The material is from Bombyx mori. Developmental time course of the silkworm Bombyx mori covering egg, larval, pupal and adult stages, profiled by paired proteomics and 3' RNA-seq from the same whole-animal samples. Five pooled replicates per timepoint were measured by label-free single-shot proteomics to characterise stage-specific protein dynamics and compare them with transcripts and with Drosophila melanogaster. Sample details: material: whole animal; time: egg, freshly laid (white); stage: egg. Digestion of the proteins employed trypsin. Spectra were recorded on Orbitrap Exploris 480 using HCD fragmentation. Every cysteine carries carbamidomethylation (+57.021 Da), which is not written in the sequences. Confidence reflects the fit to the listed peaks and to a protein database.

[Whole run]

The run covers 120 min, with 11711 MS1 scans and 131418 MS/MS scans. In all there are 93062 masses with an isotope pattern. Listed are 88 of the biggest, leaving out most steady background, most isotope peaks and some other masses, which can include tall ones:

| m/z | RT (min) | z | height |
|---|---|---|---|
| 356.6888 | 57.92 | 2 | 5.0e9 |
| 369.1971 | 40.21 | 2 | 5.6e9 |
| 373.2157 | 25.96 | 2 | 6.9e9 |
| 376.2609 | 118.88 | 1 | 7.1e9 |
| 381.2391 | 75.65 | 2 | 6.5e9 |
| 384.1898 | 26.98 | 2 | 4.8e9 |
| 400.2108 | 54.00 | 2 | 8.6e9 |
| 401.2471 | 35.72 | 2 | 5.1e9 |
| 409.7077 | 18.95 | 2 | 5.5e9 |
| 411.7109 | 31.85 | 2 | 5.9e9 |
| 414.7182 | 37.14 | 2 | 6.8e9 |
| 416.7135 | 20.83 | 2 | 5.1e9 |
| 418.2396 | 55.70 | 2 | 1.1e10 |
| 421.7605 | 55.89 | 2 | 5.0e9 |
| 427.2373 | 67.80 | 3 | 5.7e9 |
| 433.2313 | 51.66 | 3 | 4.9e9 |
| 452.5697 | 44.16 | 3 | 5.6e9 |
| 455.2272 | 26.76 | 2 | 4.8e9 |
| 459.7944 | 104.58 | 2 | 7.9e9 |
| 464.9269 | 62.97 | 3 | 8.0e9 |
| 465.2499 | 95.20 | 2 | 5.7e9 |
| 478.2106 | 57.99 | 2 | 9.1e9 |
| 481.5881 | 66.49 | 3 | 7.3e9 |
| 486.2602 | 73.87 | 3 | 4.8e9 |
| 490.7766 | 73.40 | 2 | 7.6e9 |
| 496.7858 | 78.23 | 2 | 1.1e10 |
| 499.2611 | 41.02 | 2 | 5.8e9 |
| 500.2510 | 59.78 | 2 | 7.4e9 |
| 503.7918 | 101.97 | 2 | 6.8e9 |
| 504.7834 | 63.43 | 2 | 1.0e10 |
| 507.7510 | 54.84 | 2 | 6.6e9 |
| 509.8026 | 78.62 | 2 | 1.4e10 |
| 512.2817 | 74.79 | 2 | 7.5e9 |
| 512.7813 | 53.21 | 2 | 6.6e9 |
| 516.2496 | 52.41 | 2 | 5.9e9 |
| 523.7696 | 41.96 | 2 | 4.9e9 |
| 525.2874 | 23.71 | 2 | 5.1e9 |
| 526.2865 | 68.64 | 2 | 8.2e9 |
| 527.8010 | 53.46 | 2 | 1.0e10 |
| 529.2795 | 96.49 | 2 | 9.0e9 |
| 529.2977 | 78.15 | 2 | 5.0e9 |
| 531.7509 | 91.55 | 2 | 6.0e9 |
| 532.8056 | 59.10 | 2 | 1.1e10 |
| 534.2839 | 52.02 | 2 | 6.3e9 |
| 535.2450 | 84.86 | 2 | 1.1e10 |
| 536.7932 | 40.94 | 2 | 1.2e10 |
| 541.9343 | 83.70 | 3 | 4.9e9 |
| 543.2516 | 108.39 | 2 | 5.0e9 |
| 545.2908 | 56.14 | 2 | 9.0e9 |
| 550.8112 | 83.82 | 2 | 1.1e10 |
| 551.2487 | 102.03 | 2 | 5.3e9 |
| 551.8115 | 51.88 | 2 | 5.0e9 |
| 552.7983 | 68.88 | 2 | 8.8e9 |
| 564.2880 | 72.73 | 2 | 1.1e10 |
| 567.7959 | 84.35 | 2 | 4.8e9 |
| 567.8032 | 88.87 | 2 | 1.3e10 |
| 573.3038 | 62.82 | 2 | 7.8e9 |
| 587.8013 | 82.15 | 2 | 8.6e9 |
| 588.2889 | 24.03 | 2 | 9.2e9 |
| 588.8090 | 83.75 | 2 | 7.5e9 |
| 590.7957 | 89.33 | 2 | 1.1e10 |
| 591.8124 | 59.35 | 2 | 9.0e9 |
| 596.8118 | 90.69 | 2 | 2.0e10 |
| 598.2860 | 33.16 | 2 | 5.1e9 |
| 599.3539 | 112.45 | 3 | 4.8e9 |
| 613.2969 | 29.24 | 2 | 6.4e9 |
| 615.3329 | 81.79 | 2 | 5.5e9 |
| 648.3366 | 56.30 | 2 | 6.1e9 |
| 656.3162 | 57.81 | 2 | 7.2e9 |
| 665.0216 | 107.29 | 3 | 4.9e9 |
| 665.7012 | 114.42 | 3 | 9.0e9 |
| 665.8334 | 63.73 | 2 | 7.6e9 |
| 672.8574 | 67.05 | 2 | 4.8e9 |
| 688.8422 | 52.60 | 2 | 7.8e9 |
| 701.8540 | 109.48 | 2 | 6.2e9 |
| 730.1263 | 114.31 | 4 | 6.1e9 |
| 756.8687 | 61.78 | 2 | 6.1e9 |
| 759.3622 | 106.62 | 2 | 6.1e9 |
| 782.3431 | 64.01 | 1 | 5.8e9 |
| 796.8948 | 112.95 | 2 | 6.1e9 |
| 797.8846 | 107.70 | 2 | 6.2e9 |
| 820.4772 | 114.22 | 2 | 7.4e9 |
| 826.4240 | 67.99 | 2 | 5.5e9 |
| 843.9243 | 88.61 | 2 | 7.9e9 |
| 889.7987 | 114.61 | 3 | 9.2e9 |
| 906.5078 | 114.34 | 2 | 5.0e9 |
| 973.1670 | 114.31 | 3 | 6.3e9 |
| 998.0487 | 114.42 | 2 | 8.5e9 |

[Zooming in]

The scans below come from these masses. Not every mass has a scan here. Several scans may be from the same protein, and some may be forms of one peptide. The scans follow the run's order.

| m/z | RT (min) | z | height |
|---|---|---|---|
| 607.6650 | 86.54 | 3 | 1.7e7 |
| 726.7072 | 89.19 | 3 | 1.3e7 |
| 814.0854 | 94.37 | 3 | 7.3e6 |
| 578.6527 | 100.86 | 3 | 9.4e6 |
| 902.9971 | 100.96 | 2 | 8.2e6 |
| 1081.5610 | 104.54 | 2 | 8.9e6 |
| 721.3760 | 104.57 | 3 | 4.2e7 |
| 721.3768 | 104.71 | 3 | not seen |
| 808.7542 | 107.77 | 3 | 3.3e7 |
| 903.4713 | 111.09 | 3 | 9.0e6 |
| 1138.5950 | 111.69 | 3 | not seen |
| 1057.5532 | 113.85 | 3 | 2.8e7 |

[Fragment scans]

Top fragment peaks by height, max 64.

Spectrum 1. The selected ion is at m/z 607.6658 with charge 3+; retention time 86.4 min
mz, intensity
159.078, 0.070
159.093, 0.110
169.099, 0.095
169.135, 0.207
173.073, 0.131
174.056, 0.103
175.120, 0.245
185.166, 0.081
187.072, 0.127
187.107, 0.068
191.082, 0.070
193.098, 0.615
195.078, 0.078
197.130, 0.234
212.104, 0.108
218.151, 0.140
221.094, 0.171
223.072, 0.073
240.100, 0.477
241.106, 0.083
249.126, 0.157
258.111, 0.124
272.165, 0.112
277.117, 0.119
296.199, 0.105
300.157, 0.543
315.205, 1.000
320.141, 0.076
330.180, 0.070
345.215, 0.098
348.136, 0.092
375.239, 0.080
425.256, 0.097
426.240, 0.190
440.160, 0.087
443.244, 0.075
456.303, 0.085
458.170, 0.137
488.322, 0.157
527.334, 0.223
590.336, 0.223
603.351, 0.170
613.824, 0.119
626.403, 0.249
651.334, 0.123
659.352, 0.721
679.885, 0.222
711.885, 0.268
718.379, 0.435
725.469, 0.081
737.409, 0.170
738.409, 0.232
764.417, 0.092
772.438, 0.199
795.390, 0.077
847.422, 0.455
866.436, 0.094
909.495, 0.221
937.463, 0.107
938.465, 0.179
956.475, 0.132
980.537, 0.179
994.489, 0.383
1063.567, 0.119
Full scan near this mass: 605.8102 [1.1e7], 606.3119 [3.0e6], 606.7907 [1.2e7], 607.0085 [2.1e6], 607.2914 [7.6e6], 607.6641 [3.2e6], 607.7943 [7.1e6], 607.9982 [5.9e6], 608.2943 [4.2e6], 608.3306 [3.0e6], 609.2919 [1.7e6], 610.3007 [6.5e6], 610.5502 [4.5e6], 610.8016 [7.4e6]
Potential peptides:
- ADIVPVVM[Oxidation]AHLPAGTSAR - 0.99
From: Egg-specific protein (693022, Q17219)
Explained peaks:
159.08  a2
175.12  y1
187.07  b2
272.17  a3
296.20  internal VPV
300.16  b3
330.18  y7^2+
613.82  y12^2+
651.33  internal PVVM[Oxidation]AH
659.35  y7
679.89  y14-64^2+
711.89  y14^2+
772.44  y8
909.50  y9
980.54  y10
1063.57  y11-64

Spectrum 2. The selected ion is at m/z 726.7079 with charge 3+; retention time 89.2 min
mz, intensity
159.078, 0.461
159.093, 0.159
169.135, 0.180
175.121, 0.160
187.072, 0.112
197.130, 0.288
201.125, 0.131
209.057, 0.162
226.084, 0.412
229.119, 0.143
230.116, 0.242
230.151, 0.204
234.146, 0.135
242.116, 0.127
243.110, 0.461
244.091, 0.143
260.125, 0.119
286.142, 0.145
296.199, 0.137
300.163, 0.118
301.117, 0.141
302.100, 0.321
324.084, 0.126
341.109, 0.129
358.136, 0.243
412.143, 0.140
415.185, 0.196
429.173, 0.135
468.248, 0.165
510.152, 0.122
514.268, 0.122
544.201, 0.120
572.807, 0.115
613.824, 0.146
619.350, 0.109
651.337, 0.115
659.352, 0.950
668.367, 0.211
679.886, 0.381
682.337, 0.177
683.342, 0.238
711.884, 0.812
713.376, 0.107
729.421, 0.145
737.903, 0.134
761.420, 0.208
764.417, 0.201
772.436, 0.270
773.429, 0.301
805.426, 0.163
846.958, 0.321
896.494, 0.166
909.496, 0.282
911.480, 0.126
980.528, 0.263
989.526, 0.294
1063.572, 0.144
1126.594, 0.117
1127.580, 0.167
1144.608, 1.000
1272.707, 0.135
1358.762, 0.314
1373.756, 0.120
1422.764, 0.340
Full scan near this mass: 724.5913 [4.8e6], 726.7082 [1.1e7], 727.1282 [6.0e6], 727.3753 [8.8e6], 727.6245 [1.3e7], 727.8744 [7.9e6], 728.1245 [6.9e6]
Against scan 1, the neutral mass is about 357.13 Da heavier. Shared peaks include scan 1's y1, y7, y8, y9, y10, y12^2+ and y14^2+. Shifted by that mass: scan 1's b2 to 544.20 (b5 here).
Potential peptides:
- NQDADIVPVVM[Oxidation]AHLPAGTSAR - 0.99
From: Egg-specific protein (693022, Q17219)
Explained peaks:
175.12  y1
226.08  b2-17
230.12  internal AGT
242.12  internal TSA-18
243.11  b2
260.13  internal TSA
296.20  internal VPV
302.10  internal DAD
341.11  b3-17
358.14  b3
415.19  internal DADI
429.17  b4
544.20  b5
613.82  y12^2+
651.34  internal PVVM[Oxidation]AH
659.35  y7
679.89  y14-64^2+
711.88  y14^2+
729.42  y15-64^2+
761.42  y15^2+
772.44  y8
909.50  y9
980.53  y10
1063.57  y11-64
1127.58  y11
1358.76  y14-64
1422.76  y14

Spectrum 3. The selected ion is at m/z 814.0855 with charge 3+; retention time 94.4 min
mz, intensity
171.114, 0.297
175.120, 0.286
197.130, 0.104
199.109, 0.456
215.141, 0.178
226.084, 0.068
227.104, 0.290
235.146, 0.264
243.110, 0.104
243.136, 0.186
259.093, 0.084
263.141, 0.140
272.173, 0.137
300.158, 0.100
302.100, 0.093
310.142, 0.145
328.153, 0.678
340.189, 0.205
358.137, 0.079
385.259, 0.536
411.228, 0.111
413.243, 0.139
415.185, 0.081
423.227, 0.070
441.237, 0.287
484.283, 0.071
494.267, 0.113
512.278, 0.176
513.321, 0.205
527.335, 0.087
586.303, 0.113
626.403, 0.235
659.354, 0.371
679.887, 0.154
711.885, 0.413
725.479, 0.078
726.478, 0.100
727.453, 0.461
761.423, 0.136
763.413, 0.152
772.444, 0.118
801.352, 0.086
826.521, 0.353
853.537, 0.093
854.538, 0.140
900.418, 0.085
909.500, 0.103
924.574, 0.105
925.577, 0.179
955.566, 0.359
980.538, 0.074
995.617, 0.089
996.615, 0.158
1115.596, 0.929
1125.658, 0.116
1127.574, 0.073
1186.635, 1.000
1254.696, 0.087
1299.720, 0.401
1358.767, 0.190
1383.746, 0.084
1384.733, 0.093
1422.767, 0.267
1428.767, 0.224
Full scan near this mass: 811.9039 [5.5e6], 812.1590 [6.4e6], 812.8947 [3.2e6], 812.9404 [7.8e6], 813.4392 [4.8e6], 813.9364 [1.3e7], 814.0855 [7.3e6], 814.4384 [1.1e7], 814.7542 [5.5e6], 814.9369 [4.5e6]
Relative to scan 2, this peptide measures about 262.13 Da heavier. Shared peaks include scan 2's y7, y8, y9, y10, y11, y14, y14^2+ and y15^2+.
Potential peptides:
- VYNQDADIVPVVM[Oxidation]AHLPAGTSAR - 0.90
From: Egg-specific protein (693022, Q17219)
Explained peaks:
175.12  y1
235.15  a2
263.14  b2
659.35  y7
679.89  y14-64^2+
711.89  y14^2+
761.42  y15^2+
772.44  y8
909.50  y9
980.54  y10
1127.57  y11
1358.77  y14-64
1422.77  y14

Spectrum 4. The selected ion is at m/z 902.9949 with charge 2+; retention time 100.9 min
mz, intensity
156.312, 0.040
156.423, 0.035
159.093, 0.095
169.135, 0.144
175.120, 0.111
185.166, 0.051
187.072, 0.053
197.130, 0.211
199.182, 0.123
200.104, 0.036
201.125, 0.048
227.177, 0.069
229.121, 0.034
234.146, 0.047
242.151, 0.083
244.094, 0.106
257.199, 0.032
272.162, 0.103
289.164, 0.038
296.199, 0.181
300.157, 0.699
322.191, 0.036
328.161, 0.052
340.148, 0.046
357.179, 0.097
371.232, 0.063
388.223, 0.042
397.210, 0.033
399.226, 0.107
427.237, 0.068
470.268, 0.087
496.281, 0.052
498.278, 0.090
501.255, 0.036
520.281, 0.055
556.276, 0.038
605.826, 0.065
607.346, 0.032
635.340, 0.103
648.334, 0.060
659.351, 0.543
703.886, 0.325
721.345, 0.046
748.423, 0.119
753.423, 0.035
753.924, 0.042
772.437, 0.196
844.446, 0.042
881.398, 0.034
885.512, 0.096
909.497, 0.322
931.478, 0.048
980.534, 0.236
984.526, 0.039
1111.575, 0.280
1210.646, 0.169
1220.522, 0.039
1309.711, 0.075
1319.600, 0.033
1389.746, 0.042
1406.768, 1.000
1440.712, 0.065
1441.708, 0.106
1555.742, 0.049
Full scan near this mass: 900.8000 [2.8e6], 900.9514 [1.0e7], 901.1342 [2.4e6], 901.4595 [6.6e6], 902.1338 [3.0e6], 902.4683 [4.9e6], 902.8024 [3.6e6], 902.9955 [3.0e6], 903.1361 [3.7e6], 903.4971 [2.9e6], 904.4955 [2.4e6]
Compared with scan 1, the neutral mass is about 16.00 Da lighter. Shared peaks include scan 1's b2, b3, y1, y7, y8, y9 and y10. Shifted by that mass, divided by the ion's charge: that scan's y12^2+ to 605.83, y14^2+ to 703.89.
Potential peptides:
- ADIVPVVMAHLPAGTSAR - 0.99
From: Egg-specific protein (693022, Q17219)
Explained peaks:
169.14  internal VP-28
175.12  y1
187.07  b2
197.13  internal VP
201.13  internal DI-28
229.12  internal DI
272.16  a3
296.20  internal VPV
300.16  b3
322.19  internal AHL
340.15  internal MAH
371.23  a4
399.23  b4
427.24  internal PVVM
496.28  b5
498.28  internal PVVMA
605.83  y12^2+
635.34  internal PVVMAH
659.35  y7
703.89  y14^2+
753.42  y15^2+
753.92  y15^2+ isotope
772.44  y8
909.50  y9
980.53  y10
1111.58  y11
1210.65  y12
1309.71  y13
1389.75  y14-17
1406.77  y14

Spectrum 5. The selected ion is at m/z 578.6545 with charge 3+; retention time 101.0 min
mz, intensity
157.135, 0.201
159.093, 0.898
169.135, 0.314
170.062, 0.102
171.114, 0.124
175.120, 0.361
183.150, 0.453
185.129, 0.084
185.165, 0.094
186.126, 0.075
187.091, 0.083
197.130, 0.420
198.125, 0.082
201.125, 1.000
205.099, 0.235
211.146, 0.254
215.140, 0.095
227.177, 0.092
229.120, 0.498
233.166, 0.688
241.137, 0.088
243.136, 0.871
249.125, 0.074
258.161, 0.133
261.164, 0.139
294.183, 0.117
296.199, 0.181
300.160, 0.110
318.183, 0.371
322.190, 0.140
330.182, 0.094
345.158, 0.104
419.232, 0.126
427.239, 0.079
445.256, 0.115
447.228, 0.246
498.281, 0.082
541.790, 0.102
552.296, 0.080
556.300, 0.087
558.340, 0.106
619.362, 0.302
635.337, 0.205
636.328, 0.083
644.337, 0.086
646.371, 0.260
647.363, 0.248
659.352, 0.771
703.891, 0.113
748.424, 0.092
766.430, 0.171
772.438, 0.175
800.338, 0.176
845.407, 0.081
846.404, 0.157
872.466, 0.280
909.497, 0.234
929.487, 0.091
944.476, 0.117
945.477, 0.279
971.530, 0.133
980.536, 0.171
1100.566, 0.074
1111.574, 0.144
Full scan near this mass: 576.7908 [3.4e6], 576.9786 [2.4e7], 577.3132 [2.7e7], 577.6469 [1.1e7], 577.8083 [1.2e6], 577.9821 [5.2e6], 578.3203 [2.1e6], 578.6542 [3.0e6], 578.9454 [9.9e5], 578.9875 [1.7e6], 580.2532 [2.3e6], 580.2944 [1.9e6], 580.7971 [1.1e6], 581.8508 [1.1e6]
Against scan 4, this peptide measures about 71.03 Da lighter. The peaks in common include that scan's y1, y7, y8, y9, y10, y11 and y14^2+. Shifted by that mass: scan 4's b3 to 229.12 (b2 here).
Potential peptides:
- DIVPVVMAHLPAGTSAR - 0.99
From: Egg-specific protein (693022, Q17219)
Explained peaks:
175.12  y1
201.13  a2
229.12  b2
296.20  internal VPV
322.19  internal AHL
330.18  y7^2+
427.24  internal PVVM
498.28  internal PVVMA
635.34  internal PVVMAH
659.35  y7
703.89  y14^2+
772.44  y8
909.50  y9
980.54  y10
1111.57  y11

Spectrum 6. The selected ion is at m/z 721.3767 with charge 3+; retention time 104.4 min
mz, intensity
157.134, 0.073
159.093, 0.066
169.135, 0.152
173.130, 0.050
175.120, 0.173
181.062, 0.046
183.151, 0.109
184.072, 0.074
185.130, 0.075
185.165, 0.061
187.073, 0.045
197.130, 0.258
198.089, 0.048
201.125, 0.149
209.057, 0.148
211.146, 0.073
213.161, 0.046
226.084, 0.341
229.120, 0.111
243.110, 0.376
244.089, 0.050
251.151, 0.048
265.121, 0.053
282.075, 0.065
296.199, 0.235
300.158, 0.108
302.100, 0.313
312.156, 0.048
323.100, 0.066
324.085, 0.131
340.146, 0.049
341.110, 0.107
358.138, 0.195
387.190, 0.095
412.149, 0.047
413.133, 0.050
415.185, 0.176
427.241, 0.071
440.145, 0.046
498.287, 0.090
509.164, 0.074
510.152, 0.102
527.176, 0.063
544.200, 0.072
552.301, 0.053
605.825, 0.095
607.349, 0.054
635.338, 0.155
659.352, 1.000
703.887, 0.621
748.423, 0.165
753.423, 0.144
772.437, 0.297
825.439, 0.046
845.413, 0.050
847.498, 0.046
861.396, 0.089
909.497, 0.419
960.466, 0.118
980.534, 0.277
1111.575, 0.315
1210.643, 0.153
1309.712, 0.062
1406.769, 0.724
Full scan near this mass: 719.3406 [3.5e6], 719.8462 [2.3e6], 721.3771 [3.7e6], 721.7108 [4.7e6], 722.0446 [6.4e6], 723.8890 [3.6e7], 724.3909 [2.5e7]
Against scan 2, this peptide measures about 15.99 Da lighter. Recurring here: that scan's b2, b3, b5, y1, y7, y8, y9 and y10. Shifted by that mass, divided by the ion's charge: that scan's y11 to 1111.58, y12^2+ to 605.83, y14 to 1406.77, y14^2+ to 703.89, y15^2+ to 753.42.
Potential peptides:
- NQDADIVPVVMAHLPAGTSAR - 0.99
From: Egg-specific protein (693022, Q17219)
Explained peaks:
169.14  internal VP-28
175.12  y1
183.15  internal LP-28
185.17  internal IV-28
187.07  internal DA
197.13  internal VP
201.13  internal DI-28
211.15  internal LP
213.16  internal IV
226.08  b2-17
229.12  internal DI
243.11  b2
251.15  internal HL
296.20  internal VPV
300.16  internal ADI
302.10  internal DAD
340.15  internal MAH
341.11  b3-17
358.14  b3
412.15  b4-17
415.19  internal DADI
427.24  internal PVVM
527.18  b5-17
544.20  b5
605.83  y12^2+
635.34  internal PVVMAH
659.35  y7
703.89  y14^2+
753.42  y15^2+
772.44  y8
909.50  y9
980.53  y10
1111.58  y11
1210.64  y12
1309.71  y13
1406.77  y14

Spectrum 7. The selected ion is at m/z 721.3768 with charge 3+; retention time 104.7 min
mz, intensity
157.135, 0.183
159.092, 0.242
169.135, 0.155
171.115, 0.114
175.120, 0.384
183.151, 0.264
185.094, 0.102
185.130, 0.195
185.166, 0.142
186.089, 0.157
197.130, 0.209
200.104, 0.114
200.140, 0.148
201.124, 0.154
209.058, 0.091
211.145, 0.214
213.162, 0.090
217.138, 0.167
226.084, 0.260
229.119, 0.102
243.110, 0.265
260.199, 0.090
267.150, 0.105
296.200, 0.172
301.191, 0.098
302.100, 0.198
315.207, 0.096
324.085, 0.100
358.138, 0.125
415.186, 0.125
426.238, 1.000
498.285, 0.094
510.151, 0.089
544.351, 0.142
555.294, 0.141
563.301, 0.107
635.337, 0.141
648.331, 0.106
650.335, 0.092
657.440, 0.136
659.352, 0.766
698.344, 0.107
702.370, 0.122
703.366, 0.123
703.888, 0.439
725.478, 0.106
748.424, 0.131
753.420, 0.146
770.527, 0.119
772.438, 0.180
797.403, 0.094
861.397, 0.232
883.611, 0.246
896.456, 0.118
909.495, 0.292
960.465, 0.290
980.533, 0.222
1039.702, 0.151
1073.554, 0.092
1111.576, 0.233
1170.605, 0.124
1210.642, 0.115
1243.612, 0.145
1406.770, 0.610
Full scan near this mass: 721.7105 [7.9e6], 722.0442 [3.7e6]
The same precursor as scan 6 and at about the same time. Recurring here: that scan's y8, y9, y10, y11, y12, y14, y14^2+ and y15^2+.
Potential peptides:
- NQDADIVPVVMAHLPAGTSAR - 0.99
From: Egg-specific protein (693022, Q17219)
Explained peaks:
175.12  y1
226.08  b2-17
243.11  b2
296.20  internal VPV
302.10  internal DAD
358.14  b3
415.19  internal DADI
635.34  internal PVVMAH
659.35  y7
703.89  y14^2+
753.42  y15^2+
772.44  y8
909.50  y9
980.53  y10
1111.58  y11
1210.64  y12
1406.77  y14

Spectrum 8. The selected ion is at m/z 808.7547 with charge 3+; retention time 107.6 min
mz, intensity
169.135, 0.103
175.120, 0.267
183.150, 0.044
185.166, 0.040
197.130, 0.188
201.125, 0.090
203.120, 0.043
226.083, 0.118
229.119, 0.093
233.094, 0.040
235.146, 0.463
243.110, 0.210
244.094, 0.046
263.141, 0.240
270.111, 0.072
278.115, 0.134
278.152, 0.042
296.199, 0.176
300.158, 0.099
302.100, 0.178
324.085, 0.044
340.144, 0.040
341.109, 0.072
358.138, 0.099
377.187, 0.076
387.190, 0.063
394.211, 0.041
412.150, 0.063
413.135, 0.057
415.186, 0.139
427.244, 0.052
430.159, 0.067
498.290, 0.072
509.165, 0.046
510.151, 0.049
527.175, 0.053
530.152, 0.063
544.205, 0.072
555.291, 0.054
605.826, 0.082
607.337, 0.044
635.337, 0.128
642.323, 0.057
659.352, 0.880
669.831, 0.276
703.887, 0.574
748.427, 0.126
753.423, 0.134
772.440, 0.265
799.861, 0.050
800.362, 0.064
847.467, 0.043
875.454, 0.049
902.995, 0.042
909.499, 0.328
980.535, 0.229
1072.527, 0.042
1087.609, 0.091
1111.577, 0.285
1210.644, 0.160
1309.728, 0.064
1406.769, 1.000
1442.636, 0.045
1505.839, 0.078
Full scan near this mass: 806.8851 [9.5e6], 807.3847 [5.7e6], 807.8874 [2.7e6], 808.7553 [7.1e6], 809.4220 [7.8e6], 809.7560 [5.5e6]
Relative to scan 3, the neutral mass is about 15.99 Da lighter. The peaks in common include that scan's b2, y1, y7, y8, y9 and y10. Moved by the same mass, divided by the ion's charge: scan 3's y11 to 1111.58, y14 to 1406.77, y14^2+ to 703.89, y15^2+ to 753.42.
Potential peptides:
- VYNQDADIVPVVMAHLPAGTSAR - 0.99
From: Egg-specific protein (693022, Q17219)
Explained peaks:
169.14  internal VP-28
175.12  y1
197.13  internal VP
201.13  internal DI-28
229.12  internal DI
235.15  a2
243.11  internal NQ
244.09  internal QD
263.14  b2
278.12  internal YN
296.20  internal VPV
300.16  internal ADI
302.10  internal DAD
340.14  internal MAH
358.14  internal NQD
377.19  b3
415.19  internal DADI
427.24  internal PVVM
430.16  internal QDAD
605.83  y12^2+
635.34  internal PVVMAH
642.32  y7-17
659.35  y7
703.89  y14^2+
753.42  y15^2+
772.44  y8
903.00  y18^2+
909.50  y9
980.54  y10
1111.58  y11
1210.64  y12
1406.77  y14
1505.84  y15

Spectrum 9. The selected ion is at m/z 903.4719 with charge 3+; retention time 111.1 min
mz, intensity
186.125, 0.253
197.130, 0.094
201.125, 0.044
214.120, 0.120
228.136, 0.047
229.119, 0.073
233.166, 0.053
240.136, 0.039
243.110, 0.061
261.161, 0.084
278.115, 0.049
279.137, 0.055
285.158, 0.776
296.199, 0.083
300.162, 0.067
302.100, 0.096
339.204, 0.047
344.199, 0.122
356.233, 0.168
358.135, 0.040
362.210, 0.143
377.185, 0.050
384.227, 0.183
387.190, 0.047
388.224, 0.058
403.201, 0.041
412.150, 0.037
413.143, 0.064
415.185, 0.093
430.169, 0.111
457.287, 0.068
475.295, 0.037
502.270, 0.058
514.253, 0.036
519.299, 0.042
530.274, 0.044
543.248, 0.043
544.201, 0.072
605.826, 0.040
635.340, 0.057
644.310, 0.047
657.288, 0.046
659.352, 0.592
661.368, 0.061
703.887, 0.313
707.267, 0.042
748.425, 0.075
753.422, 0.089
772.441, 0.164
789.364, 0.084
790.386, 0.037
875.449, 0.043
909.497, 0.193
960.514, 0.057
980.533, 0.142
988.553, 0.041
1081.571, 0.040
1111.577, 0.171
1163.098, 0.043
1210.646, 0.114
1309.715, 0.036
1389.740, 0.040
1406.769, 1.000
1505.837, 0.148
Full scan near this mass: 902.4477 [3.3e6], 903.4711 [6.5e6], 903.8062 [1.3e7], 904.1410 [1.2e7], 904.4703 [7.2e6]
Against scan 8, this peptide measures about 284.15 Da heavier. The peaks in common include scan 8's y10, y11, y12, y12^2+, y14, y14^2+, y15 and y15^2+.
Potential peptides:
- GINVYNQDADIVPVVMAHLPAGTSAR - 0.99
From: Egg-specific protein (693022, Q17219)
Explained peaks:
186.13  internal NV-28
197.13  internal VP
201.13  internal DI-28
214.12  internal NV
228.14  internal IN
229.12  internal DI
243.11  internal NQ
278.12  internal YN
285.16  b3
296.20  internal VPV
302.10  internal DAD
339.20  internal LPAG
356.23  a4
377.19  internal NVY
384.23  b4
415.19  internal DADI
605.83  y12^2+
635.34  internal PVVMAH
644.31  b6-17
659.35  y7
703.89  y14^2+
753.42  y15^2+
772.44  y8
909.50  y9
960.51  y19^2+
980.53  y10
1081.57  y21^2+
1111.58  y11
1163.10  y22^2+
1210.65  y12
1309.72  y13
1389.74  y14-17
1406.77  y14
1505.84  y15

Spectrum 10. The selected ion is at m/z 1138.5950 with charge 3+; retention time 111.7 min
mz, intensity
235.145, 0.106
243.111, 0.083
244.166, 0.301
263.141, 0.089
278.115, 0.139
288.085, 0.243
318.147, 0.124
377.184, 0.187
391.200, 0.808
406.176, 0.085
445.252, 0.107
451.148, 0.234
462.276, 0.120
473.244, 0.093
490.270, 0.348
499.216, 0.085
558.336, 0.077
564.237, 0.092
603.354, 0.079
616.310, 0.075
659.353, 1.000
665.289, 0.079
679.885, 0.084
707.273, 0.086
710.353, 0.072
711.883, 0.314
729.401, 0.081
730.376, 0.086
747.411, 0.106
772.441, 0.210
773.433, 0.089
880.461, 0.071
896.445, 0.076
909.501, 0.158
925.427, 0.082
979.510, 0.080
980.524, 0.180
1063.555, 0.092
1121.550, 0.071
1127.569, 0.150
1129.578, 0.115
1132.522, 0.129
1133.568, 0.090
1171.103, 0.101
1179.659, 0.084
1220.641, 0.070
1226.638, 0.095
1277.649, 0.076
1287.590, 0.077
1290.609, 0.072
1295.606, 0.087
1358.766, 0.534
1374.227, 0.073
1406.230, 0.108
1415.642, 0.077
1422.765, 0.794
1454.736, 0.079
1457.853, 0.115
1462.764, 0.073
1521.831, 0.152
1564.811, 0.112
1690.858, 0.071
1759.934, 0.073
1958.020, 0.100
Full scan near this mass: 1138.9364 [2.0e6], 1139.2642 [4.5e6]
Compared with scan 3, this peptide measures about 973.53 Da heavier. The peaks in common include that scan's y7, y8, y9, y10, y11, y14 and y14^2+.
Potential peptides:
- LNYVISGINVYNQDADIVPVVM[Oxidation]AHLPAGTSAR - 0.90
From: Egg-specific protein (693022, Q17219)
Explained peaks:
235.15  internal YV-28
243.11  internal NQ
263.14  internal YV
278.12  internal NY
377.18  internal NYV
391.20  b3
406.18  internal YNQ
462.28  a4
473.24  b4-17
490.27  b4
603.35  b5
659.35  y7
679.89  y14-64^2+
711.88  y14^2+
729.40  b7-18
730.38  b7-17
747.41  b7
772.44  y8
909.50  y9
980.52  y10
1127.57  y11
1171.10  y22^2+
1220.64  y23^2+
1226.64  y12
1277.65  y24^2+
1358.77  y14-64
1374.23  y27-64^2+
1406.23  y27^2+
1422.77  y14
1462.76  y28^2+
1521.83  y15

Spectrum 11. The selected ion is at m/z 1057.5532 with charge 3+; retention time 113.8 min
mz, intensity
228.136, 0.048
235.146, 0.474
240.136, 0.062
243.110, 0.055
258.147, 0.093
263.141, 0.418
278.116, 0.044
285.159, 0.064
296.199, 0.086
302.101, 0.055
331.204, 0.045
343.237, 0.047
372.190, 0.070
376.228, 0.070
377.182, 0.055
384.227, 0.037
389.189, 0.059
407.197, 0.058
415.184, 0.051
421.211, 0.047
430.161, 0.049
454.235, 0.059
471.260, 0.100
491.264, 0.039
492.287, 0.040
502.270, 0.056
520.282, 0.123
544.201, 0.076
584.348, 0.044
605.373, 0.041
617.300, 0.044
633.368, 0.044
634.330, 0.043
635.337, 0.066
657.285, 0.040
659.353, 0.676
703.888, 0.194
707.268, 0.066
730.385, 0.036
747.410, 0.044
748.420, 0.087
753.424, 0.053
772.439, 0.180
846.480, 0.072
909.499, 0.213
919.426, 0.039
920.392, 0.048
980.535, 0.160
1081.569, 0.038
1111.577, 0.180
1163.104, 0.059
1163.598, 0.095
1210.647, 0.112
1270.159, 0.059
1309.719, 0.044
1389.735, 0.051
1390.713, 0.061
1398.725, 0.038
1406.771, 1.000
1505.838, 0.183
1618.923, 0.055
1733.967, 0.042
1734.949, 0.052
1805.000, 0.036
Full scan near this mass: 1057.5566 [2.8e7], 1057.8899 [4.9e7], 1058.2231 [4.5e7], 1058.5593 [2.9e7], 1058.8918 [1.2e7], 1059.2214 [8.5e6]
Relative to scan 9, the neutral mass is about 462.24 Da heavier. Recurring here: scan 9's y12, y13, y14, y14^2+, y15, y15^2+, y21^2+ and y22^2+. Moved by the same mass: that scan's b3 to 747.41 (b7 here), b4 to 846.48 (b8 here).
Potential peptides:
- YVISGINVYNQDADIVPVVMAHLPAGTSAR - 0.99
From: Egg-specific protein (693022, Q17219)
Explained peaks:
228.14  internal IN
235.15  a2
240.14  internal ISG-18
243.11  internal NQ
258.15  internal ISG
263.14  b2
278.12  internal YN
285.16  internal GIN
296.20  internal VPV
302.10  internal DAD
372.19  internal SGIN
376.23  b3
384.23  internal GINV
415.18  internal DADI
430.16  internal QDAD
491.26  y5
492.29  a5
502.27  b5-18
520.28  b5
605.37  a6
633.37  b6
635.34  internal PVVMAH
659.35  y7
703.89  y14^2+
730.39  b7-17
747.41  b7
753.42  y15^2+
772.44  y8
846.48  b8
909.50  y9
980.54  y10
1081.57  y21^2+
1111.58  y11
1163.10  y22^2+
1163.60  y22^2+ isotope
1210.65  y12
1309.72  y13
1389.74  y14-17
1406.77  y14
1505.84  y15
1618.92  y16
1733.97  y17
1805.00  y18

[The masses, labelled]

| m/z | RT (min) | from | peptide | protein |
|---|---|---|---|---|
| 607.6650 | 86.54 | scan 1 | ADIVPVVM[Oxidation]AHLPAGTSAR | Egg-specific protein (Q17219) |
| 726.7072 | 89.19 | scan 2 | NQDADIVPVVM[Oxidation]AHLPAGTSAR | Egg-specific protein (Q17219) |
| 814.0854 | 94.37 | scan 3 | VYNQDADIVPVVM[Oxidation]AHLPAGTSAR | Egg-specific protein (Q17219) |
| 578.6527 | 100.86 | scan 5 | DIVPVVMAHLPAGTSAR | Egg-specific protein (Q17219) |
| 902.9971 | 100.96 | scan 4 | ADIVPVVMAHLPAGTSAR | Egg-specific protein (Q17219) |
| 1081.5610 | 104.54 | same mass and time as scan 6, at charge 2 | NQDADIVPVVMAHLPAGTSAR | Egg-specific protein (Q17219) |
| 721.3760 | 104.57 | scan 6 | NQDADIVPVVMAHLPAGTSAR | Egg-specific protein (Q17219) |
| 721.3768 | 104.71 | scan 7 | NQDADIVPVVMAHLPAGTSAR | Egg-specific protein (Q17219) |
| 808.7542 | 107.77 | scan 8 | VYNQDADIVPVVMAHLPAGTSAR | Egg-specific protein (Q17219) |
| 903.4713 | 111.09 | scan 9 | GINVYNQDADIVPVVMAHLPAGTSAR | Egg-specific protein (Q17219) |
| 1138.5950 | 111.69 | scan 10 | LNYVISGINVYNQDADIVPVVM[Oxidation]AHLPAGTSAR | Egg-specific protein (Q17219) |
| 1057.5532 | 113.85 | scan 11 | YVISGINVYNQDADIVPVVMAHLPAGTSAR | Egg-specific protein (Q17219) |

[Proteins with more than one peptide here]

- Scans 1, 2, 3, 4, 5, 6, 7, 8, 9, 10 and 11: 7 peptides of Egg-specific protein (693022, Q17219). These scans cover residues 418-449 of its 559 residues.